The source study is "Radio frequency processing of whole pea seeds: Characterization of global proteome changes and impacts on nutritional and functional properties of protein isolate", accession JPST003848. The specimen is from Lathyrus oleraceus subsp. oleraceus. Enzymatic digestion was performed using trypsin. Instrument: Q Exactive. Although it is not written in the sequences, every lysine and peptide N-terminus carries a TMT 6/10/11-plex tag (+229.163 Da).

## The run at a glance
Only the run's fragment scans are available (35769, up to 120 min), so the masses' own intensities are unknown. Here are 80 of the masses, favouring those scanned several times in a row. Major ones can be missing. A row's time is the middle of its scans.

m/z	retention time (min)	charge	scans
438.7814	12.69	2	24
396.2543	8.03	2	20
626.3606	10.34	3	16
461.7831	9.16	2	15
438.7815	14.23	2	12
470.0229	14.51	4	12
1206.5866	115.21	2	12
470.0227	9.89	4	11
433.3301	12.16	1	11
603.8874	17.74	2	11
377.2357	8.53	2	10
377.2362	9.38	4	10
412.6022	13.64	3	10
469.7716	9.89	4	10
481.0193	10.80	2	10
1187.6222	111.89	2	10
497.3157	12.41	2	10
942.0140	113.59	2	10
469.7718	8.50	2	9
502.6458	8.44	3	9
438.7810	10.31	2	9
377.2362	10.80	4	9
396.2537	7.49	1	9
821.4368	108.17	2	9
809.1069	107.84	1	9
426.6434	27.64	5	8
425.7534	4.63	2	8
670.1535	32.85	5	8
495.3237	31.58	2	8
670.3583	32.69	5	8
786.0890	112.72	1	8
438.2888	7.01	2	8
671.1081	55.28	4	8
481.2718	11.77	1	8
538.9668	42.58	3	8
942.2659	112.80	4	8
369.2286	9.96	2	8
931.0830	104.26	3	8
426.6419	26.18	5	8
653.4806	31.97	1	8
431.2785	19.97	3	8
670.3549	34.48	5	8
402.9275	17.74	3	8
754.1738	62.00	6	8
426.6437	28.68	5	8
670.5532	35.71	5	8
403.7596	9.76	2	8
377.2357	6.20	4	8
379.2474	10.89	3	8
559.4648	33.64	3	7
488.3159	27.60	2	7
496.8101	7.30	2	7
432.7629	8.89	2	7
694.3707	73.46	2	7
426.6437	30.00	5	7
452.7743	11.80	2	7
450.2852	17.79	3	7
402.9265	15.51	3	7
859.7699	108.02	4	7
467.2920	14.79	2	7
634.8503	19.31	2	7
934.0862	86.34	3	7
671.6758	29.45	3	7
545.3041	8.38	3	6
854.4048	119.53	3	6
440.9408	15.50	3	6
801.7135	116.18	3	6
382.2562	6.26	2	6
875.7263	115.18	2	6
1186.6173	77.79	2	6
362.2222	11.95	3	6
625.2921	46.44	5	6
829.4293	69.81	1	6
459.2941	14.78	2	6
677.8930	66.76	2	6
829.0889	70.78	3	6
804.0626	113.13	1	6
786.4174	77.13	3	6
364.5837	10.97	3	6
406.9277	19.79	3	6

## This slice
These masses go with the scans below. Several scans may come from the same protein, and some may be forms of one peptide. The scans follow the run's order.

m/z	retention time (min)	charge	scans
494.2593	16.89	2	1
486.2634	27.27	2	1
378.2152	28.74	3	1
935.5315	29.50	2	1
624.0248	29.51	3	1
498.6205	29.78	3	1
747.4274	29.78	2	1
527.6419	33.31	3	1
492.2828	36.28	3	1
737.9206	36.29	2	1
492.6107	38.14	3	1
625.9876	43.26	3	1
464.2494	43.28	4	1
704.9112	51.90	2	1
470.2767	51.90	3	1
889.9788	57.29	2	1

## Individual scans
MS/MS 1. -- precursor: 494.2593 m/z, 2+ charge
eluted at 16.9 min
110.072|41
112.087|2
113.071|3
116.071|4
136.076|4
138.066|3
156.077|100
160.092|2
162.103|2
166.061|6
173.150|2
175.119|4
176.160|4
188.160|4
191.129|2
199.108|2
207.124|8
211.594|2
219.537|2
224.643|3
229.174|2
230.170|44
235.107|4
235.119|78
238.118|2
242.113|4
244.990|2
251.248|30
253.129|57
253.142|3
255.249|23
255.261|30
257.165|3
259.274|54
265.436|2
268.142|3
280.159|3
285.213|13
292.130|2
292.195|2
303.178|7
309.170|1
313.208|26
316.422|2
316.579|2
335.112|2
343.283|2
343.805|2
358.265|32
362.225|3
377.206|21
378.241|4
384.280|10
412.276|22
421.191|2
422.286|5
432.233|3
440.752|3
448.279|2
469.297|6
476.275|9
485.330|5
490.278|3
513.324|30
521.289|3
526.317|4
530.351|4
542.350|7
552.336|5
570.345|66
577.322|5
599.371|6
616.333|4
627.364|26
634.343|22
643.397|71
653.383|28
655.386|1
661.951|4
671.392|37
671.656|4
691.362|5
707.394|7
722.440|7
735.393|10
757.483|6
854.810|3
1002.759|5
Best candidate: M[+15.9949]VTGTPH
Match confidence: almost certain
Peak identities:
y1: 156.077
y2-H2O: 235.119
b4-CH4SO: 570.345
y2: 253.129
cleaved tag: 230.170
imm. H: 110.072
b5-CH4SO: 671.392
b3-CH4SO: 513.324
b2-CH4SO: 412.276
b4: 634.343
b1: 377.206
b5: 735.393
b2: 476.275
a5: 707.394
b3: 577.322
b4-H2O: 616.333
y1-H2O: 138.066
a2: 448.279

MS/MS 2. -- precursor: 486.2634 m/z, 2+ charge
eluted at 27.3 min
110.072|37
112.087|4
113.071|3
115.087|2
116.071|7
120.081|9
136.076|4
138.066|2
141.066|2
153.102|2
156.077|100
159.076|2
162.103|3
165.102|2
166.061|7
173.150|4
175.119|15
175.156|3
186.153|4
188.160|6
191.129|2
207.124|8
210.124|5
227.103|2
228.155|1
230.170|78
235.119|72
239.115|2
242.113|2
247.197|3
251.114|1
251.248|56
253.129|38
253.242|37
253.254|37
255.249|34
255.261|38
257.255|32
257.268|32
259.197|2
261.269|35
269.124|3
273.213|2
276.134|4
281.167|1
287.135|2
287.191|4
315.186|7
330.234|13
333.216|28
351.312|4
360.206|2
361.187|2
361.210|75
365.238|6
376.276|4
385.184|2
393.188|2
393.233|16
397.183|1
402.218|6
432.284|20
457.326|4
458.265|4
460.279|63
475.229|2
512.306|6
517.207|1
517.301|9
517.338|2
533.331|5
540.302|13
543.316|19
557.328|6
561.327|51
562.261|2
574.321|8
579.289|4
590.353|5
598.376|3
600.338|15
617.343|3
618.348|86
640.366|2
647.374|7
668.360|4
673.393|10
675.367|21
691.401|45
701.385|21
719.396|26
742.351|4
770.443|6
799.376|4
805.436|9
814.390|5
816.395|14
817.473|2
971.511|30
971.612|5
Compared with scan 1, this peptide measures about 15.99 Da lighter. Shared peaks include that scan's y1 and y2. Moved by the same mass: that scan's b1 to 361.210, b2 to 460.279, b3 to 561.327, b4 to 618.348, b5 to 719.396.
Best candidate: MVTGTPH
Match confidence: almost certain
Peak identities:
y1: 156.077
b4: 618.348
cleaved tag: 230.170
b1: 361.210
y2-H2O: 235.119
b2: 460.279
b3: 561.327
a5: 691.401
y2: 253.129
imm. H: 110.072
a1: 333.216
b5: 719.396
b5-H2O: 701.385
a2: 432.284
b3-H2O: 543.316
b4-H2O: 600.338
a4: 590.353
a3: 533.331
y1-H2O: 138.066
y4-H2O: 393.188

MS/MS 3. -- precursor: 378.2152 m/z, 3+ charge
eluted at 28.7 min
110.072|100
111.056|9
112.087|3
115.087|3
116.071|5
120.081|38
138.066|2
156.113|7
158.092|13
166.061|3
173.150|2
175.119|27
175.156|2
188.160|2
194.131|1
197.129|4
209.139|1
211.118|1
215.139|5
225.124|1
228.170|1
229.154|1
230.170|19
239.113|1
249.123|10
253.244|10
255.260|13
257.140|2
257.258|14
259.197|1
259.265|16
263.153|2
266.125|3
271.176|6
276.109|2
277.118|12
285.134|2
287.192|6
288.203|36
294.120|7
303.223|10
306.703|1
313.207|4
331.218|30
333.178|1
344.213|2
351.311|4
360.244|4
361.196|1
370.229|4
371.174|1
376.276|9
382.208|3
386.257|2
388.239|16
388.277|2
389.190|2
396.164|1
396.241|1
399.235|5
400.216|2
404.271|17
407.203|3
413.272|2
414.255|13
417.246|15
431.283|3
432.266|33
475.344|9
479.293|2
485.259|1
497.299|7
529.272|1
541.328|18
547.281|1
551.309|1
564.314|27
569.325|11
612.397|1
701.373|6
Best candidate: TTHFELR
Match confidence: almost certain
Peak identities:
imm. H: 110.072
imm. F: 120.081
y2: 288.203
b2: 432.266
b1: 331.218
y4: 564.314
y1: 175.119
cleaved tag: 230.170
a3: 541.328
a2: 404.271
y3: 417.246
b2-H2O: 414.255
y1-NH3: 158.092
internal-FE: 277.118
b3: 569.325
a1: 303.223
internal-FE-CO: 249.123
y5: 701.373
y2-NH3: 271.176
y3-H2O: 399.235
imm. R-NH3: 112.087
internal-HF: 285.134
internal-HF-CO: 257.140
y3-NH3: 400.216
b3-H2O: 551.309
internal-TH: 239.113
internal-TH-CO: 211.118

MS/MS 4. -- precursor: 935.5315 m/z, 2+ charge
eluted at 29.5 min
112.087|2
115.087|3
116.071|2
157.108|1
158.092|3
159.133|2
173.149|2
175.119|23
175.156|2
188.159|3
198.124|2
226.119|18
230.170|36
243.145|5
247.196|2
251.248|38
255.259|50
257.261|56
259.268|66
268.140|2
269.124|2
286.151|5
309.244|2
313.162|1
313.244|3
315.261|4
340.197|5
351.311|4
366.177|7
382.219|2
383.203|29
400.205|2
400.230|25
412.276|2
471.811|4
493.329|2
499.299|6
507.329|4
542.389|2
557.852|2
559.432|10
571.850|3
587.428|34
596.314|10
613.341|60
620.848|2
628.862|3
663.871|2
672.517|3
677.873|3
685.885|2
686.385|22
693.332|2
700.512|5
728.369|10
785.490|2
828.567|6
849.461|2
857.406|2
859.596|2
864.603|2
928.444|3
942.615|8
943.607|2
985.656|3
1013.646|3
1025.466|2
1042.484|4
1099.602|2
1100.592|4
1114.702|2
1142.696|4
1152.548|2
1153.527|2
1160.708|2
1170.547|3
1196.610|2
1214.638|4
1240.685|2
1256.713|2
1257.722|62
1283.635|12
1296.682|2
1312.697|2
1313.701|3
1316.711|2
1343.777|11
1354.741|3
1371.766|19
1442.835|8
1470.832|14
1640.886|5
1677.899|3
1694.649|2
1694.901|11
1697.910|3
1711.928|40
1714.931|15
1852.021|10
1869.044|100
Best candidate: KIQNAEDNVPQR
Match confidence: almost certain
Peak identities:
b7: 1257.722
y5: 613.341
cleaved tag: 230.170
b1: 587.428
y3-NH3: 383.203
y3: 400.230
y1: 175.119
b8^2: 686.385
b8: 1371.766
internal-PQ: 226.119
b9: 1470.832
y11: 1283.635
y6: 728.369
y5-NH3: 596.314
a1: 559.432
a9: 1442.835
b4: 942.615
b3: 828.567
y4: 499.299
y2-NH3: 286.151
b2: 700.512
b6: 1142.696
y9: 1042.484
b6^2: 571.850
b5: 1013.646
a2: 672.517
a5: 985.656
y8: 928.444
b8-NH3: 1354.741
b8-NH3^2: 677.873
y10: 1170.547
y1-NH3: 158.092
y10-NH3: 1153.527
y9-NH3: 1025.466
b7-NH3: 1240.685
a6: 1114.702
y7: 857.406
imm. R-NH3: 112.087
internal-PQ-CO: 198.124
y10-H2O: 1152.548
b7-NH3^2: 620.848
y3-H2O: 382.219
y1-H2O: 157.108

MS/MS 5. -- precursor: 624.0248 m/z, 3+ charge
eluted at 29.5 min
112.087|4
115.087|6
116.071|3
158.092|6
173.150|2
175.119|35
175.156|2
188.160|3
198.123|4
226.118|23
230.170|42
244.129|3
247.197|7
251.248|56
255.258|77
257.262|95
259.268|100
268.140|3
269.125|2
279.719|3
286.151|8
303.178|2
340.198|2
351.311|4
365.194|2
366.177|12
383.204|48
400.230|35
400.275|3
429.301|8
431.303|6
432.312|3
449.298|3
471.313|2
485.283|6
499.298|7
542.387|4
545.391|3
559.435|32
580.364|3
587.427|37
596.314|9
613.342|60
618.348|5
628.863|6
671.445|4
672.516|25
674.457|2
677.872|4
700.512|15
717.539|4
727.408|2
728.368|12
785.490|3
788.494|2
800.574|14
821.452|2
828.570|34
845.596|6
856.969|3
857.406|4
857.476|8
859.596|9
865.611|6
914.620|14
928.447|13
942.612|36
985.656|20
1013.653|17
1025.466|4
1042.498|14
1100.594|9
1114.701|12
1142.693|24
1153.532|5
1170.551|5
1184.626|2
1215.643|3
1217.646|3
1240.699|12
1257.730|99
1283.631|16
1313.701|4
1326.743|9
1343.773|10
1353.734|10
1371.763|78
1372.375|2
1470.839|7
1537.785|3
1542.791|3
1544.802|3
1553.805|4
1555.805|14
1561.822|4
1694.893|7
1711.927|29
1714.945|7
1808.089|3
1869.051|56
Same neutral mass as scan 4, in a different charge state and at about the same time. The peaks in common include that scan's y4, y5, y6, y7, y8, y9, y10 and y11.
Best candidate: KIQNAEDNVPQR
Match confidence: almost certain
Peak identities:
b7: 1257.730
b8: 1371.763
y5: 613.342
y3-NH3: 383.204
cleaved tag: 230.170
b1: 587.427
b4: 942.612
y3: 400.230
y1: 175.119
b3: 828.570
a1: 559.435
a2: 672.516
b6: 1142.693
internal-PQ: 226.118
a5: 985.656
b5: 1013.653
y11: 1283.631
b2: 700.512
a4: 914.620
y9: 1042.498
a3: 800.574
y8: 928.447
b7-NH3: 1240.699
a6: 1114.701
y6: 728.368
a8: 1343.773
y5-NH3: 596.314
y2-NH3: 286.151
y4: 499.298
b9: 1470.839
y1-NH3: 158.092
y10-NH3: 1153.532
precursor-NH3^3: 618.348
y10: 1170.551
internal-PQ-CO: 198.123
b8-NH3^2: 677.872
y7: 857.406
imm. R-NH3: 112.087
y9-NH3: 1025.466
y2: 303.178
b9-NH3^2: 727.408

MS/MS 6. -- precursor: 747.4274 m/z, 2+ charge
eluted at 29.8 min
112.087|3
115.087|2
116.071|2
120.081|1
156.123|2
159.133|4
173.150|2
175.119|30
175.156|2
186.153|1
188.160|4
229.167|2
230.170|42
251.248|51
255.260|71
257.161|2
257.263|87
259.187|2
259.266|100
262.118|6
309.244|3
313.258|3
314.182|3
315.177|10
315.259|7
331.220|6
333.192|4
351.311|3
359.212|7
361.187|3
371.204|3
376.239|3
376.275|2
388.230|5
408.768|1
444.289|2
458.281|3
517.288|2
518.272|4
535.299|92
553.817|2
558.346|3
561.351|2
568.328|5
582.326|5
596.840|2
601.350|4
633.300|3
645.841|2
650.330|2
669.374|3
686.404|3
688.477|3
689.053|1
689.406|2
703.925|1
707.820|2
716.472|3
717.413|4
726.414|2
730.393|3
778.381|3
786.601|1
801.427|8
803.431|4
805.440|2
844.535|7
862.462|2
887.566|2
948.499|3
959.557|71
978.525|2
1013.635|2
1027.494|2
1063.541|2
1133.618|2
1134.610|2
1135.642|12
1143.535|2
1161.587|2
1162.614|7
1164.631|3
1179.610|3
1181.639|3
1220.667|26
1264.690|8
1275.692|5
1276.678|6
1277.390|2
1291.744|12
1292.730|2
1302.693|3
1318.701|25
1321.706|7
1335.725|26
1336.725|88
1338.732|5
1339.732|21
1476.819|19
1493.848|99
Best candidate: EKQDFGGVR
Match confidence: almost certain
Peak identities:
precursor: 1493.848
y5: 535.299
b4: 959.557
cleaved tag: 230.170
y1: 175.119
b7: 1220.667
y8: 1135.642
b1: 359.212
b3: 844.535
internal-FGG: 262.118
a1: 331.220
y4: 388.230
b6^2: 582.326
y8^2: 568.328
y5-NH3: 518.272
internal-KQD: 601.350
a2: 688.477
y4-NH3: 371.204
internal-FGGV: 361.187
imm. R-NH3: 112.087
y3-NH3: 314.182
y7: 778.381
y6-NH3: 633.300
b2: 716.472
b5^2: 553.817
y6: 650.330
y2-NH3: 257.161
imm. F: 120.081

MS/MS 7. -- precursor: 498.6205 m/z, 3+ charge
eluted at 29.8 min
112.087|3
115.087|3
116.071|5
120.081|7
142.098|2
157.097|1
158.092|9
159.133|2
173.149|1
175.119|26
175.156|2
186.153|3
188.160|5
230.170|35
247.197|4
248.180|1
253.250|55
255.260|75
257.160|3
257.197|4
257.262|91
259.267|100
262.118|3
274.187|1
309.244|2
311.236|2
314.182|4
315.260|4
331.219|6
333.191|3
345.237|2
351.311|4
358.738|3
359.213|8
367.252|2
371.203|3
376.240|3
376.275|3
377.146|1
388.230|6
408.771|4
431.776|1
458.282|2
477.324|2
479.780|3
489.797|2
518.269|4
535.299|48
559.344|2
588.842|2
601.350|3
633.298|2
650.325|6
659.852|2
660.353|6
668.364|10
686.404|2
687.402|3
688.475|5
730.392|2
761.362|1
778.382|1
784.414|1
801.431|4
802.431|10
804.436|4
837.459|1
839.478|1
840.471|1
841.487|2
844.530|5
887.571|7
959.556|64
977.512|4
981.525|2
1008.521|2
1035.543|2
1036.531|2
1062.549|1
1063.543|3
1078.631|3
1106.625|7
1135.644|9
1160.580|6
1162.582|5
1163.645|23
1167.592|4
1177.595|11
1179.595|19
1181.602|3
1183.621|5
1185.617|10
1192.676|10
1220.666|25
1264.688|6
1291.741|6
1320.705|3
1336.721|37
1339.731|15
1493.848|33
Same neutral mass as scan 6, at another charge and at about the same time. Recurring here: that scan's b4, b7, y1, y4, y5, y6, y7 and y8.
Best candidate: EKQDFGGVR
Match confidence: almost certain
Peak identities:
b4: 959.556
y5: 535.299
cleaved tag: 230.170
precursor: 1493.848
y1: 175.119
b7: 1220.666
b6: 1163.645
a7: 1192.676
y1-NH3: 158.092
y8: 1135.644
b1: 359.213
imm. F: 120.081
b5: 1106.625
y6: 650.325
a1: 331.219
y4: 388.230
a2: 688.475
b3: 844.530
y3-NH3: 314.182
y5-NH3: 518.269
imm. R-NH3: 112.087
internal-KQD: 601.350
y2-NH3: 257.160
a5: 1078.631
b2^2: 358.738
internal-FGG: 262.118
y4-NH3: 371.203
y6-NH3: 633.298
y2: 274.187
y7-NH3: 761.362
y7: 778.382
internal-DFGG: 377.146

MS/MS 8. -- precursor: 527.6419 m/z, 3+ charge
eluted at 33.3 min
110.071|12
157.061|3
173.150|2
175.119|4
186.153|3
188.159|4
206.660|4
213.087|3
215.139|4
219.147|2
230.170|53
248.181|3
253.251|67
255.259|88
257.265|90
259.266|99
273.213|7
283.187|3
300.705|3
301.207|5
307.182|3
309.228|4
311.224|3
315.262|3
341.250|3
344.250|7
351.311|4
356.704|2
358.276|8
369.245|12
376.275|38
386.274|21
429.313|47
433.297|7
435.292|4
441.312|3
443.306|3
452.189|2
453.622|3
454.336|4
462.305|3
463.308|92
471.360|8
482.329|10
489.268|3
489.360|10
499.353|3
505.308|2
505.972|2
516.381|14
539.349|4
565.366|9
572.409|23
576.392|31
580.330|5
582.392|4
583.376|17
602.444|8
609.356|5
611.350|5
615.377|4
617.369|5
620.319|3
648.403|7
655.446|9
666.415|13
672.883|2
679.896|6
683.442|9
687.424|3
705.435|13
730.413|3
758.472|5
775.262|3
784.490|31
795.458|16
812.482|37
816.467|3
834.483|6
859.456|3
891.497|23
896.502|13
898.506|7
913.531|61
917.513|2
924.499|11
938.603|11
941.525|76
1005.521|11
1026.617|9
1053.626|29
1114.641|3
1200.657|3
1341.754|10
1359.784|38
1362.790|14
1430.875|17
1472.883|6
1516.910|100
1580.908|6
Best candidate: RLTM[+15.9949]EEISK
Match confidence: almost certain
Peak identities:
y2: 463.308
b6-CH4SO: 941.525
cleaved tag: 230.170
y1: 376.275
b5-CH4SO: 812.482
y3: 576.392
a3: 572.409
b1: 386.274
b3-NH3: 583.376
y4: 705.435
b6: 1005.521
b2-NH3: 482.329
b4-CH4SO: 683.442
a1: 358.276
a2: 471.360
precursor: 1580.908
y5: 834.483
b3-H2O: 582.392
b3^2: 300.705
b4-NH3: 730.413
b5-NH3: 859.456
y4-H2O: 687.424
y5-H2O: 816.467
b2: 499.353
y6-CH4SO: 917.513

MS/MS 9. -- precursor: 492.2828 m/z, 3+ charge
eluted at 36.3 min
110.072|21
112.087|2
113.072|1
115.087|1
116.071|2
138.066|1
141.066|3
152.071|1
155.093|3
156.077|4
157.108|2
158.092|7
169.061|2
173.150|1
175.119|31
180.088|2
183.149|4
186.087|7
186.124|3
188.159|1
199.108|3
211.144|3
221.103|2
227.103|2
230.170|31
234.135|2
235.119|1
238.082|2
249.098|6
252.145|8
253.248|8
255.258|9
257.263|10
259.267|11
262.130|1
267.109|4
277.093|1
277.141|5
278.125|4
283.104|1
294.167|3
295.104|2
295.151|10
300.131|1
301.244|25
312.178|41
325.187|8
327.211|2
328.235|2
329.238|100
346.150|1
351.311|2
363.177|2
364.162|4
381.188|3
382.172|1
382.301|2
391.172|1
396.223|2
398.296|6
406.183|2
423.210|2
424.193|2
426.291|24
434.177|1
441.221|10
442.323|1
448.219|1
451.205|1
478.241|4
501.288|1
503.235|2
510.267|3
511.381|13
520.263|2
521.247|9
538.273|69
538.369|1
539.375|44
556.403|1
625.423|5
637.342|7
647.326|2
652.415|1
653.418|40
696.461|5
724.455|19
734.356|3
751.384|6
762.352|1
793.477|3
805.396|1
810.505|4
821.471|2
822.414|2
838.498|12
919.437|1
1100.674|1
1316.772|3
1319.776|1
Best candidate: VPLNANVPEHR
Match confidence: almost certain
Peak identities:
b1: 329.238
y4: 538.273
b3: 539.375
y2: 312.178
b4: 653.418
cleaved tag: 230.170
y1: 175.119
a1: 301.244
b2: 426.291
imm. H: 110.072
b5: 724.455
a3: 511.381
b6: 838.498
y3: 441.221
y2-NH3: 295.151
y4-NH3: 521.247
internal-PLN: 325.187
internal-NA: 186.087
y5: 637.342
y1-NH3: 158.092
y6: 751.384
a2: 398.296
internal-EH-H2O: 249.098
a4: 625.423
a5: 696.461
a6: 810.505
internal-EH: 267.109
internal-PEH: 364.162
internal-PL-CO: 183.149
y2-H2O: 294.167
internal-PL: 211.144
internal-PLNAN: 510.267
y6-NH3: 734.356
internal-PE-CO: 199.108
b6-NH3: 821.471
y3-H2O: 423.210
y7: 822.414
y1-H2O: 157.108
internal-PLNA: 396.223
imm. R-NH3: 112.087
internal-PE: 227.103
y4-H2O: 520.263
y3-NH3: 424.193
internal-NAN: 300.131
y7-NH3: 805.396
internal-PEH-H2O: 346.150
y8-NH3: 919.437

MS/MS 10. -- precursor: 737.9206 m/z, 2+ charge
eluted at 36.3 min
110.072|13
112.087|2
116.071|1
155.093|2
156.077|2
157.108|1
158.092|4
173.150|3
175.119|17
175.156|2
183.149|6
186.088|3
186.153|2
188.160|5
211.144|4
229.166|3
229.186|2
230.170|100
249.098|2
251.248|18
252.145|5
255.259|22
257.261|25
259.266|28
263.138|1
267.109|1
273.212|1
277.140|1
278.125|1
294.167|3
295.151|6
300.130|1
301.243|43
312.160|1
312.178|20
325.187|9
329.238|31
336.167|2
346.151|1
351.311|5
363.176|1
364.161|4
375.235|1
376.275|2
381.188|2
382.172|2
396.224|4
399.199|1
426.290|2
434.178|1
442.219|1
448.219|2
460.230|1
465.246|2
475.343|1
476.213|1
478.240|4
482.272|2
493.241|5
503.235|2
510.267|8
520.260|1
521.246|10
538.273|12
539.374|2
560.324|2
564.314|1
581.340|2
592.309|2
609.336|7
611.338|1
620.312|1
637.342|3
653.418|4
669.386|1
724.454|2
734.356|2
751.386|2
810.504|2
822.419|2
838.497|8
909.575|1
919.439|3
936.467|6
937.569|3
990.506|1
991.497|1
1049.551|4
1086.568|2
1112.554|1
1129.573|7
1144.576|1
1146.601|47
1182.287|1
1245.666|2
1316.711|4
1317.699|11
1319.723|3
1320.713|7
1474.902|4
Same neutral mass as scan 9, in a different charge state and at about the same time. Recurring here: scan 9's b5, b6, y1, y2, y4, y5, y6 and y7.
Best candidate: VPLNANVPEHR
Match confidence: almost certain
Peak identities:
cleaved tag: 230.170
y10: 1146.601
a1: 301.243
b1: 329.238
y2: 312.178
y1: 175.119
imm. H: 110.072
y4: 538.273
y4-NH3: 521.246
internal-PLN: 325.187
internal-PLNAN: 510.267
b6: 838.497
internal-PLNANV: 609.336
y10-NH3: 1129.573
y8: 936.467
internal-PL-CO: 183.149
y2-NH3: 295.151
internal-PLNA: 396.224
y1-NH3: 158.092
internal-PL: 211.144
y9: 1049.551
b4: 653.418
internal-PEH: 364.161
internal-NA: 186.088
y8-NH3: 919.439
y2-H2O: 294.167
y5: 637.342
b7: 937.569
b5: 724.454
y6-NH3: 734.356
y7: 822.419
y6: 751.386
internal-EH-H2O: 249.098
a6: 810.504
b3: 539.374
b2: 426.290
imm. R-NH3: 112.087
internal-NANV: 399.199
internal-EH: 267.109
internal-NAN: 300.130
internal-PEH-H2O: 346.151
y4-H2O: 520.260
a7: 909.575
y1-H2O: 157.108
y5-NH3: 620.312

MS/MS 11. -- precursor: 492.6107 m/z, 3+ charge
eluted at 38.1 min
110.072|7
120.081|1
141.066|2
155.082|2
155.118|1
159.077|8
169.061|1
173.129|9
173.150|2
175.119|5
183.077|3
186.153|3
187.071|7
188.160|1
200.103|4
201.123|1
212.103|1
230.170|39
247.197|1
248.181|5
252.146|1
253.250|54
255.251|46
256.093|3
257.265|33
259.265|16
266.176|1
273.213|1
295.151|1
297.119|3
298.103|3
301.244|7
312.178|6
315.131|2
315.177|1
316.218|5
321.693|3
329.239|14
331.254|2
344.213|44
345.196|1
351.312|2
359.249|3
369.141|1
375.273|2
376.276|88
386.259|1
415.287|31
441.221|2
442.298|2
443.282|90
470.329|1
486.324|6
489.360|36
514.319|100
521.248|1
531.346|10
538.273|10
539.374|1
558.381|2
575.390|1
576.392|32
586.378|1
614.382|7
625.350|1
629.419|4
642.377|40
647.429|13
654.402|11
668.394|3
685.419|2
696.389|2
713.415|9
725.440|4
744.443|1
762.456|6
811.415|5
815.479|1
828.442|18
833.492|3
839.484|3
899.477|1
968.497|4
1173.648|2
Compared with scan 10, the neutral mass is about 0.98 Da heavier. Shared peaks include scan 10's b1, b3, y1, y2 and y4. Shifted by that mass: that scan's b4 to 654.402, b5 to 725.440, b6 to 839.484.
Best candidate: VPLN[+0.9840]ANVPEHR
Match confidence: highly likely
Peak identities:
cleaved tag: 230.170
b1: 329.239
b4: 654.402
y4: 538.273
imm. H: 110.072
a1: 301.244
y2: 312.178
y1: 175.119
b5: 725.440
b6: 839.484
y3: 441.221
y2-NH3: 295.151
b3: 539.374
y4-NH3: 521.248

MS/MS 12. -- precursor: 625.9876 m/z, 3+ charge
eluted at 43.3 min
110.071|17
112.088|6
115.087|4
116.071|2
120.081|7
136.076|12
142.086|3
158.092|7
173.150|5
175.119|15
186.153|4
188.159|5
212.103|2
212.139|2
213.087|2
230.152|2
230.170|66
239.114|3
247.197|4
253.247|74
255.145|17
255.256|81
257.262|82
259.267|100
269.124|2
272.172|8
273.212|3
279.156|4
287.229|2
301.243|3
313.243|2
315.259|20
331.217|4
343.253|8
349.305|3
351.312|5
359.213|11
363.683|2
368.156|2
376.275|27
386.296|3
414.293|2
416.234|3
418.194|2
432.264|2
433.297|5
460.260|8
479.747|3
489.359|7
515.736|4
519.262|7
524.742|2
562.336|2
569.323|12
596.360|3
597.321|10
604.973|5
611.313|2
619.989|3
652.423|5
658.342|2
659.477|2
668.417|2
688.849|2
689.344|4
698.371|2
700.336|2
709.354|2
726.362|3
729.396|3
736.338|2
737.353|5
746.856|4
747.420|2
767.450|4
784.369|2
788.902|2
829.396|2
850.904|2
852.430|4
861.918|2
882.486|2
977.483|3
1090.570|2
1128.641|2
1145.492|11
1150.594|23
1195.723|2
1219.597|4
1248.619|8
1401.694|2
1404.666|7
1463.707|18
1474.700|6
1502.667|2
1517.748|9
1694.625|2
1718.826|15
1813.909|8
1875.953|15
Best candidate: not identified

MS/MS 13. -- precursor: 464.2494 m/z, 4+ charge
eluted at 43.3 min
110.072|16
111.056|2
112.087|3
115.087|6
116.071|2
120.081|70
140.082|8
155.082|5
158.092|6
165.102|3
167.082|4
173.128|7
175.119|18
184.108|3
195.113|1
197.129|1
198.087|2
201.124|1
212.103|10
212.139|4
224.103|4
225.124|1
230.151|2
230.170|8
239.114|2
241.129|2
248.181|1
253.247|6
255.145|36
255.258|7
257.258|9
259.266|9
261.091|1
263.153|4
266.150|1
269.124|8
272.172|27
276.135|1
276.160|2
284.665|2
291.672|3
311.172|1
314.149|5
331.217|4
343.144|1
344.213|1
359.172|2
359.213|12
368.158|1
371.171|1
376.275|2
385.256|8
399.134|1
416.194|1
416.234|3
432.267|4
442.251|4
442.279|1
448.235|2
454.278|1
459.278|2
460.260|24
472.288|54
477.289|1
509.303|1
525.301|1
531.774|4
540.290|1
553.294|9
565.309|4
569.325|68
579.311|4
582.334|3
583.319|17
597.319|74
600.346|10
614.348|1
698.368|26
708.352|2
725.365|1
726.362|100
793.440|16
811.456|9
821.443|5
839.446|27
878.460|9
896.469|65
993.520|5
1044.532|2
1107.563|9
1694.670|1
Best candidate: ETHELGPNFQSLPR
Match confidence: almost certain
Peak identities:
b4: 726.362
b3: 597.319
imm. F: 120.081
a3: 569.325
b6: 896.469
y4: 472.288
y2-NH3: 255.145
b5: 839.446
y2: 272.172
a4: 698.368
b2: 460.260
y1: 175.119
y5-NH3: 583.319
imm. H: 110.072
b1: 359.213
internal-PN: 212.103
y5: 600.346
a5: 811.456
b6-H2O: 878.460
b8: 1107.563
cleaved tag: 230.170
internal-GPN: 269.124
y3: 385.256
internal-SL-CO: 173.128
y1-NH3: 158.092
b7: 993.520
internal-GP: 155.082
b5-H2O: 821.443
a2: 432.267
a1: 331.217
b2-H2O: 442.251
b3-H2O: 579.311
y5-H2O^2: 291.672
internal-PN-CO: 184.108
y5-H2O: 582.334
imm. R-NH3: 112.087
b4-H2O: 708.352
internal-PNF: 359.172
internal-TH: 239.114
internal-FQ: 276.135
internal-SL: 201.124
y4-H2O: 454.278
internal-GPNF: 416.194
internal-THE: 368.158

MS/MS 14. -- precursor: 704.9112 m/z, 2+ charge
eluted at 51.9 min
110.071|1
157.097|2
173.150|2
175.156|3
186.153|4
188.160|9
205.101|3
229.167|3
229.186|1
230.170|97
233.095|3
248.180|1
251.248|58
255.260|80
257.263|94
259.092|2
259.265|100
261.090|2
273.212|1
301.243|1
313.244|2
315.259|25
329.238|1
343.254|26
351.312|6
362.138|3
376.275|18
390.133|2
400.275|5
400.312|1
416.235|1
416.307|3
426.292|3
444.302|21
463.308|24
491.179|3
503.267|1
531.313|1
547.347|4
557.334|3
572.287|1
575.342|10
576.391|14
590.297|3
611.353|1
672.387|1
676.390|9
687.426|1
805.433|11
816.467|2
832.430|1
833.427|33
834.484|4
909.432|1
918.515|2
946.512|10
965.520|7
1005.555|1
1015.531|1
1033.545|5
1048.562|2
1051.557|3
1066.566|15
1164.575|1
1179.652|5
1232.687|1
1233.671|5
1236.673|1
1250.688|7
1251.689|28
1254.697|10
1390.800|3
Against scan 8, the neutral mass is about 172.10 Da lighter. Recurring here: scan 8's y1, y2, y3 and y5. Moved by the same mass: scan 8's b6 to 833.427 (b5 here).
Best candidate: LTMEEISK
Match confidence: almost certain
Peak identities:
cleaved tag: 230.170
b5: 833.427
b1: 343.254
a1: 315.259
y2: 463.308
b2: 444.302
y1: 376.275
y7: 1066.566
y3: 576.391
a5: 805.433
b3: 575.342
b6: 946.512
y6: 965.520
b7: 1033.545
y5: 834.484
a3: 547.347
a2: 416.307
b2-H2O: 426.292
internal-TMEE: 491.179
b3-H2O: 557.334
internal-TME: 362.138
a6: 918.515
y5-H2O: 816.467
y7-H2O: 1048.562
internal-MEE: 390.133
b7-H2O: 1015.531
a7: 1005.555
y4-H2O: 687.426

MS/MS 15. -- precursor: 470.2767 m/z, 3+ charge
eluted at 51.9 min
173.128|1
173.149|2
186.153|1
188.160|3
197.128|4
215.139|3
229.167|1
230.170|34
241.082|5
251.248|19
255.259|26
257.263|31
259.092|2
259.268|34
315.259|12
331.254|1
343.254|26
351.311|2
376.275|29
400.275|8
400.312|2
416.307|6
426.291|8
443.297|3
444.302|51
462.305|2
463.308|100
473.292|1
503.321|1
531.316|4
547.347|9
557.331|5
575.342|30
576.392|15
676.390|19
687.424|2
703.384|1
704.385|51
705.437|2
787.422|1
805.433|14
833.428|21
Same neutral mass as scan 14, in a different charge state and at about the same time. Recurring here: scan 14's b1, b2, b3, b5, y1, y2 and y3.
Best candidate: LTMEEISK
Match confidence: almost certain
Peak identities:
y2: 463.308
b2: 444.302
b4: 704.385
cleaved tag: 230.170
b3: 575.342
y1: 376.275
b1: 343.254
b5: 833.428
a4: 676.390
y3: 576.392
a5: 805.433
a1: 315.259
a3: 547.347
b2-H2O: 426.291
a2: 416.307
b3-H2O: 557.331
internal-EE-H2O: 241.082
y4: 705.437
y4-H2O: 687.424
internal-EE: 259.092

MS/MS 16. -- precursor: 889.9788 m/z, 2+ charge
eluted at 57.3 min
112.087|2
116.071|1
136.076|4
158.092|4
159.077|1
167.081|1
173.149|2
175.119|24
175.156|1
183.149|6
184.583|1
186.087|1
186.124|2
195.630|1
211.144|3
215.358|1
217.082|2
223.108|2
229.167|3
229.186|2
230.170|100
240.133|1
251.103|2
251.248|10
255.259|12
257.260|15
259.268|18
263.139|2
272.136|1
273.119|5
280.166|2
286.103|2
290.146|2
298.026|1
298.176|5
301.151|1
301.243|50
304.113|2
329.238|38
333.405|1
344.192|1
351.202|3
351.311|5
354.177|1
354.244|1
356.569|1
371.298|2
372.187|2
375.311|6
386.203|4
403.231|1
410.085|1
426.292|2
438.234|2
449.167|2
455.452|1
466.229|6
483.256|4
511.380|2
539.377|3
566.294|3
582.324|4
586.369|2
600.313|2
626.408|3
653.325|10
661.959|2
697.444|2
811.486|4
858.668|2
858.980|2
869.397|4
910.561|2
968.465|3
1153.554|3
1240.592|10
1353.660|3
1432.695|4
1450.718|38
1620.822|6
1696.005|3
Best candidate: VPLSANVSESYLDR
Match confidence: almost certain
Peak identities:
cleaved tag: 230.170
a1: 301.243
y13: 1450.718
b1: 329.238
y1: 175.119
y11: 1240.592
y5: 653.325
internal-PL-CO: 183.149
y2-NH3: 273.119
internal-PLS: 298.176
y7: 869.397
y13-H2O: 1432.695
imm. Y: 136.076
y3-NH3: 386.203
internal-PLSAN: 483.256
y1-NH3: 158.092
b6: 811.486
internal-PLSANV: 582.324
y10: 1153.554
b4: 626.408
internal-PL: 211.144
y8: 968.465
y12: 1353.660
y4: 566.294
b3: 539.377
internal-SY-CO: 223.108
b2: 426.292
b5: 697.444
b7: 910.561
internal-SANV: 372.187
internal-SY: 251.103
internal-SES-H2O: 286.103
internal-SES: 304.113
y2: 290.146
imm. R-NH3: 112.087
a3: 511.380
internal-PLS-H2O: 280.166
internal-SE: 217.082
internal-AN: 186.087
y3: 403.231
internal-SA: 159.077
internal-NVS: 301.151
y2-H2O: 272.136

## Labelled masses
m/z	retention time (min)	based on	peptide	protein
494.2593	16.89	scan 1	M[+15.9949]VTGTPH	SBP65
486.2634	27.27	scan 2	MVTGTPH	SBP65
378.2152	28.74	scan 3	TTHFELR	SBP65
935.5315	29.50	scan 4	KIQNAEDNVPQR	a variant or close relative of SBP65
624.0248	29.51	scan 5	KIQNAEDNVPQR	a variant or close relative of SBP65
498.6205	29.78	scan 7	EKQDFGGVR	a variant or close relative of SBP65
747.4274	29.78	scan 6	EKQDFGGVR	a variant or close relative of SBP65
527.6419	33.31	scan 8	RLTM[+15.9949]EEISK	SBP65
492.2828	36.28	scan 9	VPLNANVPEHR	a variant or close relative of SBP65
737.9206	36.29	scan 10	VPLNANVPEHR	a variant or close relative of SBP65
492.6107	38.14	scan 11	VPLN[+0.9840]ANVPEHR	a variant or close relative of SBP65
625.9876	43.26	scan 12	unknown	-
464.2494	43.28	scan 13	ETHELGPNFQSLPR	SBP65
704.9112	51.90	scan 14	LTMEEISK	SBP65
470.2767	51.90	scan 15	LTMEEISK	SBP65
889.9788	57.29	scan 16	VPLSANVSESYLDR	a variant or close relative of SBP65

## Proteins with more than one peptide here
- Scans 1, 2, 3, 4, 5, 6, 7, 8, 9, 10, 11, 13, 14, 15 and 16: 9 peptides of Seed biotin-containing protein SBP65 (SBP65, Q41060) or of its close relatives.